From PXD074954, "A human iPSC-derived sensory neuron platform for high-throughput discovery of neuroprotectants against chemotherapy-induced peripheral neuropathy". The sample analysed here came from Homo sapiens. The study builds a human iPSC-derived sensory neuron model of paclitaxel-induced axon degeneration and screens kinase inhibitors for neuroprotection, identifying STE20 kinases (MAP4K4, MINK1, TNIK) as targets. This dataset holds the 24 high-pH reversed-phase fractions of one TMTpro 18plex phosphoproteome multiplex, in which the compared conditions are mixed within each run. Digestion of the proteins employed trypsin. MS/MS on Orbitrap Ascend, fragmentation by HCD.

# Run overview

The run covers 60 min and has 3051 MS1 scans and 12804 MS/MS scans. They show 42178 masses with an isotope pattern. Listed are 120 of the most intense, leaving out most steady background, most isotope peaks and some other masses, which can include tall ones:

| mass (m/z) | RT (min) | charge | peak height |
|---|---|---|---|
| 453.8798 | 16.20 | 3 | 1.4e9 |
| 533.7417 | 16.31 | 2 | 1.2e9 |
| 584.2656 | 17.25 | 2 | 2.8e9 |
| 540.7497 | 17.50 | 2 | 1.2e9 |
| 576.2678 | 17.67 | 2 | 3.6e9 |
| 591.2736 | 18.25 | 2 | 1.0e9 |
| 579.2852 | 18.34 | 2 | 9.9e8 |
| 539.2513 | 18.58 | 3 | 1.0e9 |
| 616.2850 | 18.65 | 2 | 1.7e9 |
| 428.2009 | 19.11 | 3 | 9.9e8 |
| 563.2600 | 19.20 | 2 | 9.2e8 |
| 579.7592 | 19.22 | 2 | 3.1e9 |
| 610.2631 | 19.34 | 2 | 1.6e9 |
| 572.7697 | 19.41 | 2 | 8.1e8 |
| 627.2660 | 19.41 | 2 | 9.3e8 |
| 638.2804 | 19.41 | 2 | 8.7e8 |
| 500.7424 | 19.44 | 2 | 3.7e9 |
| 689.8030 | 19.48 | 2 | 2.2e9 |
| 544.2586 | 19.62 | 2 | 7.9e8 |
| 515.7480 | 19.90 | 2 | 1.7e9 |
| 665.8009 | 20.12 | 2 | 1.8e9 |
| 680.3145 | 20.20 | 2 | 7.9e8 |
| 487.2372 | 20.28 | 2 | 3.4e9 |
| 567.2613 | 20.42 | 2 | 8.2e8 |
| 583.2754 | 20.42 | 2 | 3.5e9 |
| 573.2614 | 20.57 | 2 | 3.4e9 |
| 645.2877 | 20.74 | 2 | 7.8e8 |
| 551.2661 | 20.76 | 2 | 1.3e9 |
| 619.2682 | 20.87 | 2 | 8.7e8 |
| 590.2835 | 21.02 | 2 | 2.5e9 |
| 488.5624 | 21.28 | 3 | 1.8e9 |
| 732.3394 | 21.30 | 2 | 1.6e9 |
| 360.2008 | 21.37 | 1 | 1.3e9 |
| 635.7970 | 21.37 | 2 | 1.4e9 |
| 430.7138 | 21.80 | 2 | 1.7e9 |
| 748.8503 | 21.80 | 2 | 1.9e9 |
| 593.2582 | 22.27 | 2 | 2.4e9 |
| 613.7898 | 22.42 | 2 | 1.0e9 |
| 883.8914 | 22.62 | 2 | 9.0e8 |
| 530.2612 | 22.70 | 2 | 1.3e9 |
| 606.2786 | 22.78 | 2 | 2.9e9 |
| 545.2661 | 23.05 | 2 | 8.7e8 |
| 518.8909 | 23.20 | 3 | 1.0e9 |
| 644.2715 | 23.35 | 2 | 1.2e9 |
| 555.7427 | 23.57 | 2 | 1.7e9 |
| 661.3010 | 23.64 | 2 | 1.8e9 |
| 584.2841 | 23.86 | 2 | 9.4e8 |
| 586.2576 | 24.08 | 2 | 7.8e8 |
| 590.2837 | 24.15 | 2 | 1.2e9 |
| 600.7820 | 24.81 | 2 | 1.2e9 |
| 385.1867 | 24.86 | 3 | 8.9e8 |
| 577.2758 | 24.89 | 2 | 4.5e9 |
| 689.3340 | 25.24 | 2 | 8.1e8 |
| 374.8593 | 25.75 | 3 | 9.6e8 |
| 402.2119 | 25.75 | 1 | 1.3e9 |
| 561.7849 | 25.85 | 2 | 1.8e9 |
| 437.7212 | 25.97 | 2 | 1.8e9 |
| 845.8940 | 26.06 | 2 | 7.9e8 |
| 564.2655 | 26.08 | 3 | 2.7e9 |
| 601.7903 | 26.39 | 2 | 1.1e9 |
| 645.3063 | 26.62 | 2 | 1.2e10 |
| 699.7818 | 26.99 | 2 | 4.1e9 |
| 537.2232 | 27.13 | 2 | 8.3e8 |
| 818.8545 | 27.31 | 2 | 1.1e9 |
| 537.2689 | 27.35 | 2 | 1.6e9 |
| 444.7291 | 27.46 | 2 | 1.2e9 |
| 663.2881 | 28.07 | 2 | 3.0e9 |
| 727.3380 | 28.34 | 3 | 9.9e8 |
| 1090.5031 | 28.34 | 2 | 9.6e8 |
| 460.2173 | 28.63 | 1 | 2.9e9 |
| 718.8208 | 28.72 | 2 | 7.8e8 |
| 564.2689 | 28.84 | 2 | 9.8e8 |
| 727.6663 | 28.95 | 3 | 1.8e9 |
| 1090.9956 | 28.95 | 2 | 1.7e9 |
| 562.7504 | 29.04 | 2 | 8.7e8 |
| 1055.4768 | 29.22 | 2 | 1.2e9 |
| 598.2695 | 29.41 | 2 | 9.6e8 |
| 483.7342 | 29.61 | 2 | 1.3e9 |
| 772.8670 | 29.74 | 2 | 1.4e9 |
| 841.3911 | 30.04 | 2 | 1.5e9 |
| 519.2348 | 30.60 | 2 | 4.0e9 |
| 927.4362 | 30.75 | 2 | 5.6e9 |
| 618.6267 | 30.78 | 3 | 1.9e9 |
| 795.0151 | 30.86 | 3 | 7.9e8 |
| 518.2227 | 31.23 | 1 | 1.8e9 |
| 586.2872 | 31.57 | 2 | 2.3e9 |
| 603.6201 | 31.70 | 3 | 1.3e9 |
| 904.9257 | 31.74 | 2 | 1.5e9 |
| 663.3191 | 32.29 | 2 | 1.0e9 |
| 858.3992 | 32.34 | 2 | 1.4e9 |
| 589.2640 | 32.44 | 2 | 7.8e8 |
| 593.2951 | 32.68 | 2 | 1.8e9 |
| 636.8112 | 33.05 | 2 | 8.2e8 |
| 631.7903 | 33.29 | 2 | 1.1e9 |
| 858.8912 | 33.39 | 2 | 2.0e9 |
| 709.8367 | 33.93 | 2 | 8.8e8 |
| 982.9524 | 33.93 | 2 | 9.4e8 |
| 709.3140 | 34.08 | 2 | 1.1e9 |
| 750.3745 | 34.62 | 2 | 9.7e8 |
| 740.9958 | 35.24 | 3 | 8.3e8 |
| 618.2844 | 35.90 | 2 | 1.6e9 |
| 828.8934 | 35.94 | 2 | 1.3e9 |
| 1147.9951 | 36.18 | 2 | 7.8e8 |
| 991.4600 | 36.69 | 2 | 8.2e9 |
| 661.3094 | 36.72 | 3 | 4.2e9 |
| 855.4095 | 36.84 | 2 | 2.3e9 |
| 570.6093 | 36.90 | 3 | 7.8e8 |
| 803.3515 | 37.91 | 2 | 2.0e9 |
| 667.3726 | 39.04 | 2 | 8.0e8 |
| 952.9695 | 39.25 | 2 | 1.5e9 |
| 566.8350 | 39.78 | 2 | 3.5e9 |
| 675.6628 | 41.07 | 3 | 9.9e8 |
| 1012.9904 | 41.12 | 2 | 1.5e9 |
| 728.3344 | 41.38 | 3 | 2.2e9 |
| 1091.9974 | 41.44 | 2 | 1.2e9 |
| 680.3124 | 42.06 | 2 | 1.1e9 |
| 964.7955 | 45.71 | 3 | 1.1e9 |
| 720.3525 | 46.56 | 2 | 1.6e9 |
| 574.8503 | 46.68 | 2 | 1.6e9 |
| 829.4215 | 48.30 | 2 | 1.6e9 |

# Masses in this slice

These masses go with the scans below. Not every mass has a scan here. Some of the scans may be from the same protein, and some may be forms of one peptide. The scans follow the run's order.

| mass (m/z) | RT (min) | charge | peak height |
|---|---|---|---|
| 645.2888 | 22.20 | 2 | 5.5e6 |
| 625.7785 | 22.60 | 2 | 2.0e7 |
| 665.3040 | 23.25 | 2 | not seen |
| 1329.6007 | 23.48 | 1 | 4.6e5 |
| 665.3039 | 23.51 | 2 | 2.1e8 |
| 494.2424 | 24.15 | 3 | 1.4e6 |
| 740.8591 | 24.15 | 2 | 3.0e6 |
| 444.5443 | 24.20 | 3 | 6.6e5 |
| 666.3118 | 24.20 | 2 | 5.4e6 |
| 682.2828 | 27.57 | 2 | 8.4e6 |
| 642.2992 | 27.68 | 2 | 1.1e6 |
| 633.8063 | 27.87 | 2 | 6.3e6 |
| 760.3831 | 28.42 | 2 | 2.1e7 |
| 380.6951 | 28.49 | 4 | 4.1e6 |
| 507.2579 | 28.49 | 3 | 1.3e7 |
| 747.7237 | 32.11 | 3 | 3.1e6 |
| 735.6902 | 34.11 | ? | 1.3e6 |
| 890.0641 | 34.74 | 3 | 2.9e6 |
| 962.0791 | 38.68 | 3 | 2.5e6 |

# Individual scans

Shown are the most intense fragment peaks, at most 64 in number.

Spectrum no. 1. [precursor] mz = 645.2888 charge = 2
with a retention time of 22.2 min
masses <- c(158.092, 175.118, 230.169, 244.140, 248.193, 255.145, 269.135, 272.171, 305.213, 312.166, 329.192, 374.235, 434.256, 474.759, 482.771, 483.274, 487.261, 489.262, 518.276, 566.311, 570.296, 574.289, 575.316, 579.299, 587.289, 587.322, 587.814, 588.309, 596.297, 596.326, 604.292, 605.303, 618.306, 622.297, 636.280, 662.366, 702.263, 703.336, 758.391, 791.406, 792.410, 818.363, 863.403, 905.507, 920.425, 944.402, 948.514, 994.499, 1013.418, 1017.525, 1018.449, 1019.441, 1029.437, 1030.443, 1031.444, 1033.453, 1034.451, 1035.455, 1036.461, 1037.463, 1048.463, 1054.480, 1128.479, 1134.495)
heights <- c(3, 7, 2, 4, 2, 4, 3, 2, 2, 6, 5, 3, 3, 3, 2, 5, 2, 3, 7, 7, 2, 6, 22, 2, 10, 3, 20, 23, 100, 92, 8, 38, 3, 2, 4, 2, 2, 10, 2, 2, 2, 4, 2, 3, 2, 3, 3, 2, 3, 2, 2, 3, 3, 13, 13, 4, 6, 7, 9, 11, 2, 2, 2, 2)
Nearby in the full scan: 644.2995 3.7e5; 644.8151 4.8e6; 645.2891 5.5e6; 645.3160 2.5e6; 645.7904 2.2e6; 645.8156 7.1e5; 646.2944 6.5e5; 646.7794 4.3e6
Best match: (+304.21)-S(+79.97)DDTGTGPR (confidence 99%)
Ions assigned: 596.297 -> precursor-H3PO4^2 | 588.309 -> y_6 | 703.336 -> y_7 | 604.292 -> b_3-H3PO4 | 175.118 -> y_1 | 312.166 -> y_3-NH3 | 329.192 -> y_3 | 636.280 -> precursor-H2O^2 | 818.363 -> y_8 | 255.145 -> y_2-NH3 | 489.262 -> b_2-H3PO4 | 158.092 -> y_1-NH3 | 272.171 -> y_2 | 920.425 -> b_7-H3PO4 | 487.261 -> y_5 | 863.403 -> b_6-H3PO4 | 305.213 -> whole tag | 702.263 -> b_3 | 570.296 -> y_6-H2O

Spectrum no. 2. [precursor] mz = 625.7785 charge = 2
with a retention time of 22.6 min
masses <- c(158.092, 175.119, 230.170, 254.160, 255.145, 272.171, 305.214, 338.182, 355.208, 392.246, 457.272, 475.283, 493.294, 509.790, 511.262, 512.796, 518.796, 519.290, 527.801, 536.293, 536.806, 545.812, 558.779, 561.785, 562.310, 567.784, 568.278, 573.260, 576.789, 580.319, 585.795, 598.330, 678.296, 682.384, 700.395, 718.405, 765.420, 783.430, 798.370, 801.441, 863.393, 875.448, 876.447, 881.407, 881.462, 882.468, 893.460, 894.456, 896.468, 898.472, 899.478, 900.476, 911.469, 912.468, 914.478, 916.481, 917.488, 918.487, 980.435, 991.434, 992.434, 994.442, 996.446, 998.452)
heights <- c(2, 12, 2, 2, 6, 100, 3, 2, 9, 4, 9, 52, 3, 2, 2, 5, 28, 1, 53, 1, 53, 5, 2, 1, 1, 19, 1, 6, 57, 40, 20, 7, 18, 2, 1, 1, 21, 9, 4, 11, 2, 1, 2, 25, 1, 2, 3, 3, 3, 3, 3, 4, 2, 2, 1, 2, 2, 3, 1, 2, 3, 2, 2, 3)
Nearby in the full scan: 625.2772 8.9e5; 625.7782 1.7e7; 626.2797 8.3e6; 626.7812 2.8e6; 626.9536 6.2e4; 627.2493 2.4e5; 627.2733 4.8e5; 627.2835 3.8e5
Best match: (+304.21)-ST(+79.97)PQT(+79.97)PR (confidence 99%)
Ions assigned: 272.171 -> y_2 | 576.789 -> precursor-H3PO4^2 | 475.283 -> b_2-H3PO4 | 580.319 -> y_5-H3PO4 | 881.407 -> b_5-H3PO4 | 678.296 -> y_5 | 175.119 -> y_1 | 355.208 -> y_3-H3PO4 | 255.145 -> y_2-NH3 | 573.260 -> b_2 | 392.246 -> b_1 | 798.370 -> b_4 | 305.214 -> whole tag | 254.160 -> y_2-H2O | 158.092 -> y_1-NH3 | 700.395 -> b_4-H3PO4

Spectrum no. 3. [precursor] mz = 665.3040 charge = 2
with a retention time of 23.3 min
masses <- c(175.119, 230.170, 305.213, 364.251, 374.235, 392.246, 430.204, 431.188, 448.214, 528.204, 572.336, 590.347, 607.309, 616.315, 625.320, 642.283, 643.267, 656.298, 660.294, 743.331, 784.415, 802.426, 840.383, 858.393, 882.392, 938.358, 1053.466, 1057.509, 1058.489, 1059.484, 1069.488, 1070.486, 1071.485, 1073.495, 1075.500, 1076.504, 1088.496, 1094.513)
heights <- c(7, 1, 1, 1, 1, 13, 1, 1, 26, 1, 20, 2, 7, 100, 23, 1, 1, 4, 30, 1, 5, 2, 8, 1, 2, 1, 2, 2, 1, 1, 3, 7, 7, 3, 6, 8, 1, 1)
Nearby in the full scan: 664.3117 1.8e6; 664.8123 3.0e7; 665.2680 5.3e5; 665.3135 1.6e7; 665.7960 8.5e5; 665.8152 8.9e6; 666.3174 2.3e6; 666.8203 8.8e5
Best match: (+304.21)-SPT(+79.97)PDGSER (confidence 99%)
Ions assigned: 616.315 -> precursor-H3PO4^2 | 660.294 -> y_6 | 448.214 -> y_4 | 572.336 -> b_3-H3PO4 | 392.246 -> b_1 | 840.383 -> y_8-H3PO4 | 175.119 -> y_1 | 784.415 -> b_5-H3PO4 | 656.298 -> precursor-H2O^2 | 882.392 -> b_5 | 1057.509 -> b_8-H3PO4 | 430.204 -> y_4-H2O | 642.283 -> y_6-H2O | 364.251 -> a_1 | 305.213 -> whole tag | 643.267 -> y_6-NH3 | 431.188 -> y_4-NH3 | 938.358 -> y_8 | 743.331 -> y_7-H3PO4

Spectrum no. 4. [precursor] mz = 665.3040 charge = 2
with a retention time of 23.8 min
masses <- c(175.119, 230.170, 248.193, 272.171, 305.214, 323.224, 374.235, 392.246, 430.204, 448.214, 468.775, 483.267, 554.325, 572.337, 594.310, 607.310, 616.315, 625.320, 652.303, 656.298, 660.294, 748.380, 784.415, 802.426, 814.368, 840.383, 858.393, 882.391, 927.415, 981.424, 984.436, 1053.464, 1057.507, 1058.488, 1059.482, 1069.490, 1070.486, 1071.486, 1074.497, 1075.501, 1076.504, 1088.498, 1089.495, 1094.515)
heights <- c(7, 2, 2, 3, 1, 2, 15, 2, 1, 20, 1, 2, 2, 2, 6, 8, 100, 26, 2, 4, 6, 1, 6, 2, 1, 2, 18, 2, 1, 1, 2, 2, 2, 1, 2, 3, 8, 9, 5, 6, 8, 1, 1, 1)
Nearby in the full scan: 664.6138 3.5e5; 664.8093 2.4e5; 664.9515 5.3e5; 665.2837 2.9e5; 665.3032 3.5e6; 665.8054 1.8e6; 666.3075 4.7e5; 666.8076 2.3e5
The same precursor as scan 3. A modification may sit on another residue here, which would move the fragments between the two sites. Shared peaks include scan 3's b_5, y_1, y_4 and y_6.
Best match: (+304.21)-S(+79.97)PTPDGSER (confidence 98%)
Ions assigned: 616.315 -> precursor-H3PO4^2 | 448.214 -> y_4 | 858.393 -> y_8 | 175.119 -> y_1 | 784.415 -> b_5-H3PO4 | 660.294 -> y_6 | 656.298 -> precursor-H2O^2 | 572.337 -> b_3-H3PO4 | 652.303 -> b_3-H2O | 840.383 -> y_8-H2O | 882.391 -> b_5 | 1057.507 -> b_8-H3PO4 | 305.214 -> whole tag | 430.204 -> y_4-H2O

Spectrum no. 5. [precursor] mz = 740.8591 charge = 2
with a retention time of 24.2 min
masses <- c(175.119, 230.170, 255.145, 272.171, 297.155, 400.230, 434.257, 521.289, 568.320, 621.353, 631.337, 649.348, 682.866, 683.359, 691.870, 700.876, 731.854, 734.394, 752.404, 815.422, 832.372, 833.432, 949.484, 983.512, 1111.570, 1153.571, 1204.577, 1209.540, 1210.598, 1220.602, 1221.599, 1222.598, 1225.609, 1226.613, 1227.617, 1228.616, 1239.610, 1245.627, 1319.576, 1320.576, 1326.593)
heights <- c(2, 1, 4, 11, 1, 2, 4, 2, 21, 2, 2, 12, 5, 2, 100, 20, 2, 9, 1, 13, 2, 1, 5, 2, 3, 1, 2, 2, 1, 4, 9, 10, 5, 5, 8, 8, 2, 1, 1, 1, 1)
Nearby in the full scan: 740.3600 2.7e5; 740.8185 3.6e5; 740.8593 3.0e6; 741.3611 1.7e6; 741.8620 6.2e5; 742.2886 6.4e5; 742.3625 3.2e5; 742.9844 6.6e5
Best match: (+304.21)-ESQPS(+79.97)PAQPR (confidence 99%)
Ions assigned: 691.870 -> precursor-H3PO4^2 | 568.320 -> y_5 | 815.422 -> b_5-H3PO4 | 649.348 -> b_3 | 272.171 -> y_2 | 734.394 -> y_7-H3PO4 | 949.484 -> y_9-H3PO4 | 434.257 -> b_1 | 255.145 -> y_2-NH3 | 1111.570 -> b_8-H3PO4 | 175.119 -> y_1 | 621.353 -> a_3 | 521.289 -> b_2 | 631.337 -> b_3-H2O | 400.230 -> y_3 | 1209.540 -> b_8 | 832.372 -> y_7 | 731.854 -> precursor-H2O^2 | 983.512 -> b_7-H3PO4 | 297.155 -> int PAQ

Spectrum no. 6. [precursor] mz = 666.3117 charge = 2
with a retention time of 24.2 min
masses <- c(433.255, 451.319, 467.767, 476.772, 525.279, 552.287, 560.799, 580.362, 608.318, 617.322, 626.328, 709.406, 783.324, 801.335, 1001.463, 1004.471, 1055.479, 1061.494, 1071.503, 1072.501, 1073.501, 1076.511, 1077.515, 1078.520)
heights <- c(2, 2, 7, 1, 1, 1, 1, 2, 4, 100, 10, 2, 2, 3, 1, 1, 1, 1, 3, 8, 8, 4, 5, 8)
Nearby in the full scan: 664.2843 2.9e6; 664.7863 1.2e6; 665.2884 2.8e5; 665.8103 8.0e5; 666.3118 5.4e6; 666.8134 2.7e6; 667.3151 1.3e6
Best match: (+42.01)-AADS(+79.97)REEK(+304.21) (confidence 99%)
Ions assigned: 617.322 -> precursor-H3PO4^2 | 467.767 -> y_5-H3PO4^2 | 783.324 -> b_7-H3PO4 | 580.362 -> y_2 | 433.255 -> y_4^2 | 709.406 -> y_3 | 451.319 -> y_1 | 560.799 -> y_7-H3PO4^2 | 525.279 -> y_6-H3PO4^2

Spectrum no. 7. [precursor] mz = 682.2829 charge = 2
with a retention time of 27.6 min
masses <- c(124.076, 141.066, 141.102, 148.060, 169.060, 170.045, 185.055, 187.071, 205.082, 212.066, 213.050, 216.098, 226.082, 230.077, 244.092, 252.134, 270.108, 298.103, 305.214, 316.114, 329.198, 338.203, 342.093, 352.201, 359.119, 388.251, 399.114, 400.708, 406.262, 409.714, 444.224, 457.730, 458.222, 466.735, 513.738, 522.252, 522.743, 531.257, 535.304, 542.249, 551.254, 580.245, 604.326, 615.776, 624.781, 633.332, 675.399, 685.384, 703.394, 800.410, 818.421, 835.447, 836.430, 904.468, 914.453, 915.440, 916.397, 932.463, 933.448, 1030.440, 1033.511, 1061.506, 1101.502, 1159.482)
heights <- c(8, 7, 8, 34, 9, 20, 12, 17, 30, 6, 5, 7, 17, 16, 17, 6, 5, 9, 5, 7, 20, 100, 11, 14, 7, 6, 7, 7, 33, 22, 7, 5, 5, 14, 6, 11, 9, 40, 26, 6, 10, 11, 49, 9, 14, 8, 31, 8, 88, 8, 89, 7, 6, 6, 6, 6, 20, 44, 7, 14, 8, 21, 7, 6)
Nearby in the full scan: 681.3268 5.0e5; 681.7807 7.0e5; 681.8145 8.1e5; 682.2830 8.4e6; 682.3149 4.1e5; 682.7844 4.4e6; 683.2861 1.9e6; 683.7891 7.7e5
Best match: (+304.21)-TES(+79.97)VDNEGE (confidence 99%)
Ions assigned: 818.421 -> b_5-H3PO4 | 703.394 -> b_4-H3PO4 | 604.326 -> b_3-H3PO4 | 932.463 -> b_6-H3PO4 | 148.060 -> y_1 | 406.262 -> b_1 | 205.082 -> y_2 | 535.304 -> b_2 | 1061.506 -> b_7-H3PO4 | 916.397 -> b_5 | 244.092 -> int NE | 187.071 -> y_2-H2O | 226.082 -> int NE-H2O | 230.077 -> int DN | 1030.440 -> b_6 | 359.119 -> int DNE | 316.114 -> y_3-H2O | 216.098 -> int NE-CO | 1159.482 -> b_7 | 305.214 -> whole tag

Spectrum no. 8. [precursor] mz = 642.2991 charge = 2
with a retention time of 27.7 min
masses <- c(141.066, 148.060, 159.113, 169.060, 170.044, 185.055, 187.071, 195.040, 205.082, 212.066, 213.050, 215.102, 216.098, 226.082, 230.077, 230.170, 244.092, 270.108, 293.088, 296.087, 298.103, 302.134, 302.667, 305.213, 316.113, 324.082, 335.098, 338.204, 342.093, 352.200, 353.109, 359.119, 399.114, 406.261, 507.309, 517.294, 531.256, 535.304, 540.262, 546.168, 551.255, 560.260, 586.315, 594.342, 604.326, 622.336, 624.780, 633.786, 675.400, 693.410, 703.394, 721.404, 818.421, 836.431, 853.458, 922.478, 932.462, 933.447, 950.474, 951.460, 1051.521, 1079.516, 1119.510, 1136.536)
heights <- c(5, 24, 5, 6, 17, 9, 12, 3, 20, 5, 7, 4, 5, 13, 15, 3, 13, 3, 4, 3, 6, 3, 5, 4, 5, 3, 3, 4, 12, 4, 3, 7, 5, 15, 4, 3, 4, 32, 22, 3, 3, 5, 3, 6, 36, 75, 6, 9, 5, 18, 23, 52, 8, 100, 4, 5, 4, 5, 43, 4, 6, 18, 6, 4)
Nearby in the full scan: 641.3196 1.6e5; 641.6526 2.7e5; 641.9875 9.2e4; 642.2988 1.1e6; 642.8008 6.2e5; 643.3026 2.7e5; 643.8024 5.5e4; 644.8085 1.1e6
Compared with scan 7, the neutral mass is about 79.97 Da lighter. The peaks in common include that scan's b_1, b_2, y_1 and y_2. Moved by the same mass: scan 7's b_5 to 836.431, b_6 to 950.474, b_7 to 1079.516.
Best match: (+304.21)-TESVDNEGE (confidence 99%)
Ions assigned: 836.431 -> b_5 | 622.336 -> b_3 | 721.404 -> b_4 | 950.474 -> b_6 | 604.326 -> b_3-H2O | 535.304 -> b_2 | 148.060 -> y_1 | 703.394 -> b_4-H2O | 205.082 -> y_2 | 693.410 -> a_4 | 1079.516 -> b_7 | 406.261 -> b_1 | 230.077 -> int DN | 226.082 -> int NE-H2O | 244.092 -> int NE | 187.071 -> y_2-H2O | 633.786 -> precursor-NH3^2 | 818.421 -> b_5-H2O | 359.119 -> int DNE | 1051.521 -> a_7 | 594.342 -> a_3 | 1119.510 -> b_8-NH3 | 922.478 -> a_6 | 933.447 -> b_6-NH3 | 216.098 -> int NE-CO | 316.113 -> y_3-H2O | 932.462 -> b_6-H2O | 1136.536 -> b_8 | 507.309 -> a_2 | 215.102 -> int VD | 305.213 -> whole tag | 517.294 -> b_2-H2O | 302.134 -> int SVD | 546.168 -> y_5-NH3

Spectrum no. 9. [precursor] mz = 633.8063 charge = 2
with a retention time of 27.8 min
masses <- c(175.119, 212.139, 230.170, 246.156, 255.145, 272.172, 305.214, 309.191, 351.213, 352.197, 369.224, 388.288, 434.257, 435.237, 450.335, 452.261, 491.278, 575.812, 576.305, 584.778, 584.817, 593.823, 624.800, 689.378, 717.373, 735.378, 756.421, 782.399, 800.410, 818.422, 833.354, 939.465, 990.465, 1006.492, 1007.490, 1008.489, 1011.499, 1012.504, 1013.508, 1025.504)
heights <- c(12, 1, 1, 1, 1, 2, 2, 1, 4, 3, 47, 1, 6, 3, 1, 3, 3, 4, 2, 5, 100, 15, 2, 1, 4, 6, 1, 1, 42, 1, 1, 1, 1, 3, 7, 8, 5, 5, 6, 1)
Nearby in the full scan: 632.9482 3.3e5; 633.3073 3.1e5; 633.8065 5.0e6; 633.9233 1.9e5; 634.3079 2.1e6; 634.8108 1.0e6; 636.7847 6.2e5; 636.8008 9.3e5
Best match: (+304.21)-EGPET(+79.97)PPR (confidence 99%)
Ions assigned: 584.817 -> precursor-H3PO4^2 | 369.224 -> y_3 | 800.410 -> b_5-H3PO4 | 175.119 -> y_1 | 434.257 -> b_1 | 735.378 -> y_7-H3PO4 | 717.373 -> b_4 | 351.213 -> y_3-H2O | 452.261 -> y_4-H3PO4 | 352.197 -> y_3-NH3 | 491.278 -> b_2 | 272.172 -> y_2 | 624.800 -> precursor-H2O^2 | 305.214 -> whole tag | 255.145 -> y_2-NH3 | 833.354 -> y_7 | 689.378 -> a_4

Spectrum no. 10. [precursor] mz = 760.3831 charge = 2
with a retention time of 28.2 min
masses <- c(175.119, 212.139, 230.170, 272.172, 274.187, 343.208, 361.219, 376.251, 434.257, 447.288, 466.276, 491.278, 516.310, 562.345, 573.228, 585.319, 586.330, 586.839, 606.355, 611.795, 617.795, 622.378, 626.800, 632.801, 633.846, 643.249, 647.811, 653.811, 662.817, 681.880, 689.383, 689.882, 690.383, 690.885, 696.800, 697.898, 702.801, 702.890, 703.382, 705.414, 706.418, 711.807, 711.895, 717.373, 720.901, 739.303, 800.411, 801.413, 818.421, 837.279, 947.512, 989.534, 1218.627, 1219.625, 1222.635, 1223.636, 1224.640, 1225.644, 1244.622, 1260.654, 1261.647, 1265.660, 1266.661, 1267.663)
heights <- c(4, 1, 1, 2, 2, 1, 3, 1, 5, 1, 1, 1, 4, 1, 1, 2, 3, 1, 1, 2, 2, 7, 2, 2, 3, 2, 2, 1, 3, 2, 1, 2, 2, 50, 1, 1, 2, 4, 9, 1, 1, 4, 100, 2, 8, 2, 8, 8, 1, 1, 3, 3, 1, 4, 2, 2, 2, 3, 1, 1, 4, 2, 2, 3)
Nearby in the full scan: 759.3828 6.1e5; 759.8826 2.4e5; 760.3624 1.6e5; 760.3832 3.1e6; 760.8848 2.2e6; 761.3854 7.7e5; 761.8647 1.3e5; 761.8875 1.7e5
Compared with scan 9, the neutral mass is about 253.15 Da heavier. Shared peaks include that scan's b_1, b_2, b_4, y_1 and y_2. Moved by the same mass: scan 9's y_3 to 622.378 (y_5 here).
Best match: (+304.21)-EGPET(+79.97)PPRPR (confidence 90%)
Ions assigned: 801.413 -> b_5-H3PO4 isotope | 800.411 -> b_5-H3PO4 | 622.378 -> y_5 | 434.257 -> b_1 | 175.119 -> y_1 | 717.373 -> b_4 | 272.172 -> y_2 | 491.278 -> b_2 | 689.383 -> a_4 | 705.414 -> y_6-H3PO4

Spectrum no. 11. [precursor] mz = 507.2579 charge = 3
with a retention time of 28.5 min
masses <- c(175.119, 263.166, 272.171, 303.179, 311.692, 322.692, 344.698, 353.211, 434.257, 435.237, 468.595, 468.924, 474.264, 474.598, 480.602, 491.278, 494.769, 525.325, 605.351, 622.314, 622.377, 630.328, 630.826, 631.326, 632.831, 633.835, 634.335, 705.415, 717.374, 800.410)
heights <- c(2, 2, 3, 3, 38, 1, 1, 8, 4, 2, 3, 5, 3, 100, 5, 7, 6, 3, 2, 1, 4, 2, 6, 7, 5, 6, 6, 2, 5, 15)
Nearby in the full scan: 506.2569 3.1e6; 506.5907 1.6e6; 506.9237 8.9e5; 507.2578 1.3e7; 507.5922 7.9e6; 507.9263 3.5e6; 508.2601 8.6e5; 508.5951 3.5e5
Same neutral mass as scan 10, in a different charge state and at about the same time. The peaks in common include that scan's b_1, b_2, b_4, y_1, y_2 and y_5.
Best match: (+304.21)-EGPET(+79.97)PPRPR (confidence 99%)
Ions assigned: 474.598 -> precursor-H3PO4^3 | 311.692 -> y_5^2 | 800.410 -> b_5-H3PO4 | 353.211 -> y_6-H3PO4^2 | 491.278 -> b_2 | 494.769 -> y_9-H3PO4^2 | 717.374 -> b_4 | 434.257 -> b_1 | 622.377 -> y_5 | 525.325 -> y_4 | 303.179 -> y_5-NH3^2 | 272.171 -> y_2 | 605.351 -> y_5-NH3 | 263.166 -> y_4^2 | 175.119 -> y_1 | 705.415 -> y_6-H3PO4

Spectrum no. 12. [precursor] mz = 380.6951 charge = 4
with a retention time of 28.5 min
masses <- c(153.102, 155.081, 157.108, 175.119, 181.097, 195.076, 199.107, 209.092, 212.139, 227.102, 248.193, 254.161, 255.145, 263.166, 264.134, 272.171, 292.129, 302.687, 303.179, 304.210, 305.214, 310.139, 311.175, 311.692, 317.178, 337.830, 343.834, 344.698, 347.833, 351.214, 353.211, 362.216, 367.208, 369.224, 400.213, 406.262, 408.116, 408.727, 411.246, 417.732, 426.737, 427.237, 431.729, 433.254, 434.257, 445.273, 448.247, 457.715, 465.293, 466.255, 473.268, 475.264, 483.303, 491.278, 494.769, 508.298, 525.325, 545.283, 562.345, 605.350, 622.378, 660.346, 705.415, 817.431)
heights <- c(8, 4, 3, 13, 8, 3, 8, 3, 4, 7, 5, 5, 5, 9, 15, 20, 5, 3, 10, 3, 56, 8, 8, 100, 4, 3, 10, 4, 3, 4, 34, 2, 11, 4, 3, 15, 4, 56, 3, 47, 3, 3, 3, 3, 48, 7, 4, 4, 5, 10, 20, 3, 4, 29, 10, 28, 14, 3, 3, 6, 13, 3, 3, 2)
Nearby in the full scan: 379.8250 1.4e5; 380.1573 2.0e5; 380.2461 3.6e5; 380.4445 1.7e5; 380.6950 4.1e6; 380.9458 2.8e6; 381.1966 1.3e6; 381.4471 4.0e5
The same neutral mass as scan 10, at another charge and at about the same time. Recurring here: scan 10's b_1, b_2, y_1, y_2 and y_5.
Best match: (+304.21)-EGPET(+79.97)PPRPR (confidence 99%)
Ions assigned: 311.692 -> y_5^2 | 305.214 -> whole tag | 434.257 -> b_1 | 417.732 -> y_7-H3PO4^2 | 353.211 -> y_6-H3PO4^2 | 491.278 -> b_2 | 508.298 -> y_4-NH3 | 272.171 -> y_2 | 473.268 -> b_2-H2O | 406.262 -> a_1 | 525.325 -> y_4 | 175.119 -> y_1 | 622.378 -> y_5 | 303.179 -> y_5-NH3^2 | 466.255 -> y_8-H3PO4^2 | 343.834 -> y_8^3 | 494.769 -> y_9-H3PO4^2 | 263.166 -> y_4^2 | 199.107 -> int PE-CO | 227.102 -> int PE | 605.350 -> y_5-NH3 | 254.161 -> y_2-H2O | 255.145 -> y_2-NH3 | 351.214 -> int PPR | 457.715 -> y_7-H2O^2 | 155.081 -> int GP | 408.116 -> int PET(+79.97) | 157.108 -> y_1-H2O | 705.415 -> y_6-H3PO4 | 209.092 -> int PE-H2O | 411.246 -> y_3-NH3

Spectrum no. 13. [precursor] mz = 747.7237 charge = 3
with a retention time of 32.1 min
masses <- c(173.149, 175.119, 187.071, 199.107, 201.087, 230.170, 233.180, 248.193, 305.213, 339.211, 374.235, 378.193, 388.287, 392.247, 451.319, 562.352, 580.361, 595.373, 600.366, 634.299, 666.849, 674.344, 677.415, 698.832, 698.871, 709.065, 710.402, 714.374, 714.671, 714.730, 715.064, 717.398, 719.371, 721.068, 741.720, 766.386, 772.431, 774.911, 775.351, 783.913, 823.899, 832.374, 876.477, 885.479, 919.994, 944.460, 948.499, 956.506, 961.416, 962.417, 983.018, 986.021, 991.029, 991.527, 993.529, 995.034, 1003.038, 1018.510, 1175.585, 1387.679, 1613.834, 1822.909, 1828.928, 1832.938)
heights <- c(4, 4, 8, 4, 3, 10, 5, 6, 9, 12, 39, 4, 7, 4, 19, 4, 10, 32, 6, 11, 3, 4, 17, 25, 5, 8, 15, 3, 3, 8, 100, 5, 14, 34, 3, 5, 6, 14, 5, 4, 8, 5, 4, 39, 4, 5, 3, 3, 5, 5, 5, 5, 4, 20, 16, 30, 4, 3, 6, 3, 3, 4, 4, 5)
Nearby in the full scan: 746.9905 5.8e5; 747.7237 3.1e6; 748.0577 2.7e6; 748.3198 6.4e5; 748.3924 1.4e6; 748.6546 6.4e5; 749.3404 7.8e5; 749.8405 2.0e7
Best match: (+304.21)-S(+79.97)PENTEGK(+304.21)DGSK(+304.21) (confidence 98%)
Ions assigned: 715.064 -> precursor-H3PO4^3 | 885.479 -> y_11^2 | 595.373 -> y_3 | 451.319 -> y_1 | 710.402 -> y_4 | 774.911 -> b_9-H3PO4^2 | 305.213 -> whole tag | 823.899 -> b_9^2 | 600.366 -> y_6^2 | 772.431 -> y_9^2 | 717.398 -> b_8-H3PO4^2 | 944.460 -> b_6-H3PO4 | 766.386 -> b_8^2 | 876.477 -> y_11-H2O^2 | 714.374 -> b_4-H3PO4 | 741.720 -> precursor-H2O^3

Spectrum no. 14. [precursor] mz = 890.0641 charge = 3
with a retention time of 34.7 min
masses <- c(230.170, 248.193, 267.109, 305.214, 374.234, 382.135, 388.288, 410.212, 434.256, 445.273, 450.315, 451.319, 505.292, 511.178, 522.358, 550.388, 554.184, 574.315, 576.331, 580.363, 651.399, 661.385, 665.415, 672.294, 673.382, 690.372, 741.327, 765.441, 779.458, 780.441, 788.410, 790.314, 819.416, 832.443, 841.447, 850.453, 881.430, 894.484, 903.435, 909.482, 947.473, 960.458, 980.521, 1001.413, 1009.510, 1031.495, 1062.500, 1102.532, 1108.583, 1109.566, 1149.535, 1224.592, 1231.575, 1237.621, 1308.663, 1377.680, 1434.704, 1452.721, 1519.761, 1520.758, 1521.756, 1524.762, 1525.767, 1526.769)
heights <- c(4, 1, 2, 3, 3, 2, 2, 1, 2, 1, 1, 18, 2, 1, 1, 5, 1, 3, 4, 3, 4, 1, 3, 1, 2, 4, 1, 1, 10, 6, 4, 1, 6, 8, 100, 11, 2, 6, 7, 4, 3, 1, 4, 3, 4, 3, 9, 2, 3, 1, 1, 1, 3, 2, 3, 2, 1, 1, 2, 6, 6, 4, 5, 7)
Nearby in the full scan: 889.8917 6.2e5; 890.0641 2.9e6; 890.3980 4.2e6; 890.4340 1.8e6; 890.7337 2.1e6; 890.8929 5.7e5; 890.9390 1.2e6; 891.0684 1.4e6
Best match: (+304.21)-EAANEAGDSS(+79.97)QDEAEDDVK(+304.21) (confidence 90%); or (+304.21)-EAANEAGDS(+79.97)SQDEAEDDVK(+304.21) (confidence 5%)
The fragments leave the site open.
Ions assigned, taking the likeliest candidate: 451.319 -> y_1 | 1062.500 -> b_8 | 780.441 -> y_4 | 819.416 -> b_5 | 550.388 -> y_2 | 909.482 -> y_5 | 576.331 -> b_3 | 690.372 -> b_4 | 980.521 -> y_6 | 665.415 -> y_3 | 305.214 -> whole tag | 947.473 -> b_7 | 505.292 -> b_2 | 434.256 -> b_1 | 1109.566 -> y_7 | 1224.592 -> y_8 | 1149.535 -> b_9

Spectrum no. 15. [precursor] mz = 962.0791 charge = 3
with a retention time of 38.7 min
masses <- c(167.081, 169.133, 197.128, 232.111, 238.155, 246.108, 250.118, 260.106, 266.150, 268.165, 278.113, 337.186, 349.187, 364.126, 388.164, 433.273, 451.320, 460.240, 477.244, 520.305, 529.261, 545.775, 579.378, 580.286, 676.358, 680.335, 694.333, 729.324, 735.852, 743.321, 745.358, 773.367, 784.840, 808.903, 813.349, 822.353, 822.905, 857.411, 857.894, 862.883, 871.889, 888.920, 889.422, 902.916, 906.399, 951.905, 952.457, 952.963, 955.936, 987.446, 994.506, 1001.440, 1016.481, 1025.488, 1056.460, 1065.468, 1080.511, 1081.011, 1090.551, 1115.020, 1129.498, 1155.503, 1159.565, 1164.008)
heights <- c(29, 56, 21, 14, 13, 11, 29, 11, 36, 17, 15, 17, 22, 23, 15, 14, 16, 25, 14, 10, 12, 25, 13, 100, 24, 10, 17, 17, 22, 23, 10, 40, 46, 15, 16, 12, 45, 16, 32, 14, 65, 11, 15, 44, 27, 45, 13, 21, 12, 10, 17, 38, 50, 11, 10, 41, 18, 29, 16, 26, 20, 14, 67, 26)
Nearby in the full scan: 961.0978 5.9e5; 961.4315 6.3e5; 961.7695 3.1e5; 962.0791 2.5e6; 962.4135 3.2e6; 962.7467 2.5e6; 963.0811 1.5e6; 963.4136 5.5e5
Best match: (+304.21)-QGADREES(+79.97)PMTGVC(+57.02)VQQS(+79.97)PVASS (confidence 99%)
Ions assigned: 580.286 -> b_8-H3PO4^2 | 1159.565 -> b_8-H3PO4 | 871.889 -> b_13^2 | 169.133 -> int PV-CO | 1016.481 -> b_16-H3PO4^2 | 784.840 -> b_11-H2O^2 | 951.905 -> b_14^2 | 822.905 -> b_13-H3PO4^2 | 902.916 -> b_14-H3PO4^2 | 1065.468 -> b_16^2 | 773.367 -> b_12-H3PO4^2 | 1001.440 -> b_15^2 | 1081.011 -> b_17-H3PO4^2 isotope | 1164.008 -> b_18-H3PO4^2 | 460.240 -> y_5 | 545.775 -> b_7^2 | 676.358 -> b_4 | 743.321 -> b_10^2 | 364.126 -> int S(+79.97)PV | 197.128 -> int PV | 952.963 -> b_15-H3PO4^2 isotope | 1129.498 -> b_17^2 | 1080.511 -> b_17-H3PO4^2 | 268.165 -> int PVA | 694.333 -> b_10-H3PO4^2 | 813.349 -> b_12-H2O^2 | 1090.551 -> b_7 | 388.164 -> int C(+57.02)VQ | 232.111 -> int VC(+57.02)-CO | 862.883 -> b_13-H2O^2 | 433.273 -> b_1 | 952.457 -> b_15-H3PO4^2 | 822.353 -> b_12^2 | 529.261 -> y_6-H3PO4 | 246.108 -> y_3-H2O | 260.106 -> int VC(+57.02) | 1056.460 -> b_16-H2O^2

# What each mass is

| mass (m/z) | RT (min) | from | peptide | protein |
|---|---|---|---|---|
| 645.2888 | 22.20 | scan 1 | (+304.21)-S(+79.97)DDTGTGPR | GAS2L1 |
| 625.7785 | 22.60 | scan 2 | (+304.21)-ST(+79.97)PQT(+79.97)PR | GAS2L1 |
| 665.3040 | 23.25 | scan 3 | (+304.21)-SPT(+79.97)PDGSER | YTHDC1 |
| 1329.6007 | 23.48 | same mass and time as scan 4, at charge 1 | (+304.21)-S(+79.97)PTPDGSER | YTHDC1 |
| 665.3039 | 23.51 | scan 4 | (+304.21)-S(+79.97)PTPDGSER | YTHDC1 |
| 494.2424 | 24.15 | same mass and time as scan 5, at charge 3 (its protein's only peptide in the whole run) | (+304.21)-ESQPS(+79.97)PAQPR | FBXO31 (rests on one peptide) |
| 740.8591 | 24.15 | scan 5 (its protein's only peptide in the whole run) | (+304.21)-ESQPS(+79.97)PAQPR | FBXO31 (rests on one peptide) |
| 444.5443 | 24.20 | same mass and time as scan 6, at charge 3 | (+42.01)-AADS(+79.97)REEK(+304.21) | YTHDC1 |
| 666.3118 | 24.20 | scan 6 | (+42.01)-AADS(+79.97)REEK(+304.21) | YTHDC1 |
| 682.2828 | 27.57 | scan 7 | (+304.21)-TES(+79.97)VDNEGE | HMGN3 |
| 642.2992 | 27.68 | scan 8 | (+304.21)-TESVDNEGE | HMGN3 |
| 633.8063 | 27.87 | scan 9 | (+304.21)-EGPET(+79.97)PPR | GAS2L1 |
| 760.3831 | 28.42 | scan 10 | (+304.21)-EGPET(+79.97)PPRPR | GAS2L1 |
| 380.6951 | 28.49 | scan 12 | (+304.21)-EGPET(+79.97)PPRPR | GAS2L1 |
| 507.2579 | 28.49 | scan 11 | (+304.21)-EGPET(+79.97)PPRPR | GAS2L1 |
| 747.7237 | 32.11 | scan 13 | (+304.21)-S(+79.97)PENTEGK(+304.21)DGSK(+304.21) | HMGN3 |
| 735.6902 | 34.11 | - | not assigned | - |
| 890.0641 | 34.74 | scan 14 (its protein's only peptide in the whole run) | (+304.21)-EAANEAGDSS(+79.97)QDEAEDDVK(+304.21) (site uncertain) | POLR3E (rests on one peptide) |
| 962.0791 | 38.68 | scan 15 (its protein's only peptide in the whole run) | (+304.21)-QGADREES(+79.97)PMTGVC(+57.02)VQQS(+79.97)PVASS | DYRK1A (rests on one peptide) |

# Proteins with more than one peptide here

- Scans 1, 2, 9, 10, 11 and 12: 4 peptides of GAS2-like protein 1 (GAS2L1, Q99501). These scans cover residues 330-339, 371-379 and 470-476 of its 681 residues.
- Scans 3, 4 and 6: 2 peptides of YTH domain-containing protein 1 (YTHDC1, Q96MU7). These scans cover residues 2-9 and 146-154 of its 727 residues.
- Scans 7, 8 and 13: 2 peptides of High mobility group nucleosome-binding domain-containing protein 3 (HMGN3, Q15651). These scans cover residues 6-17 and 91-99 of its 99 residues.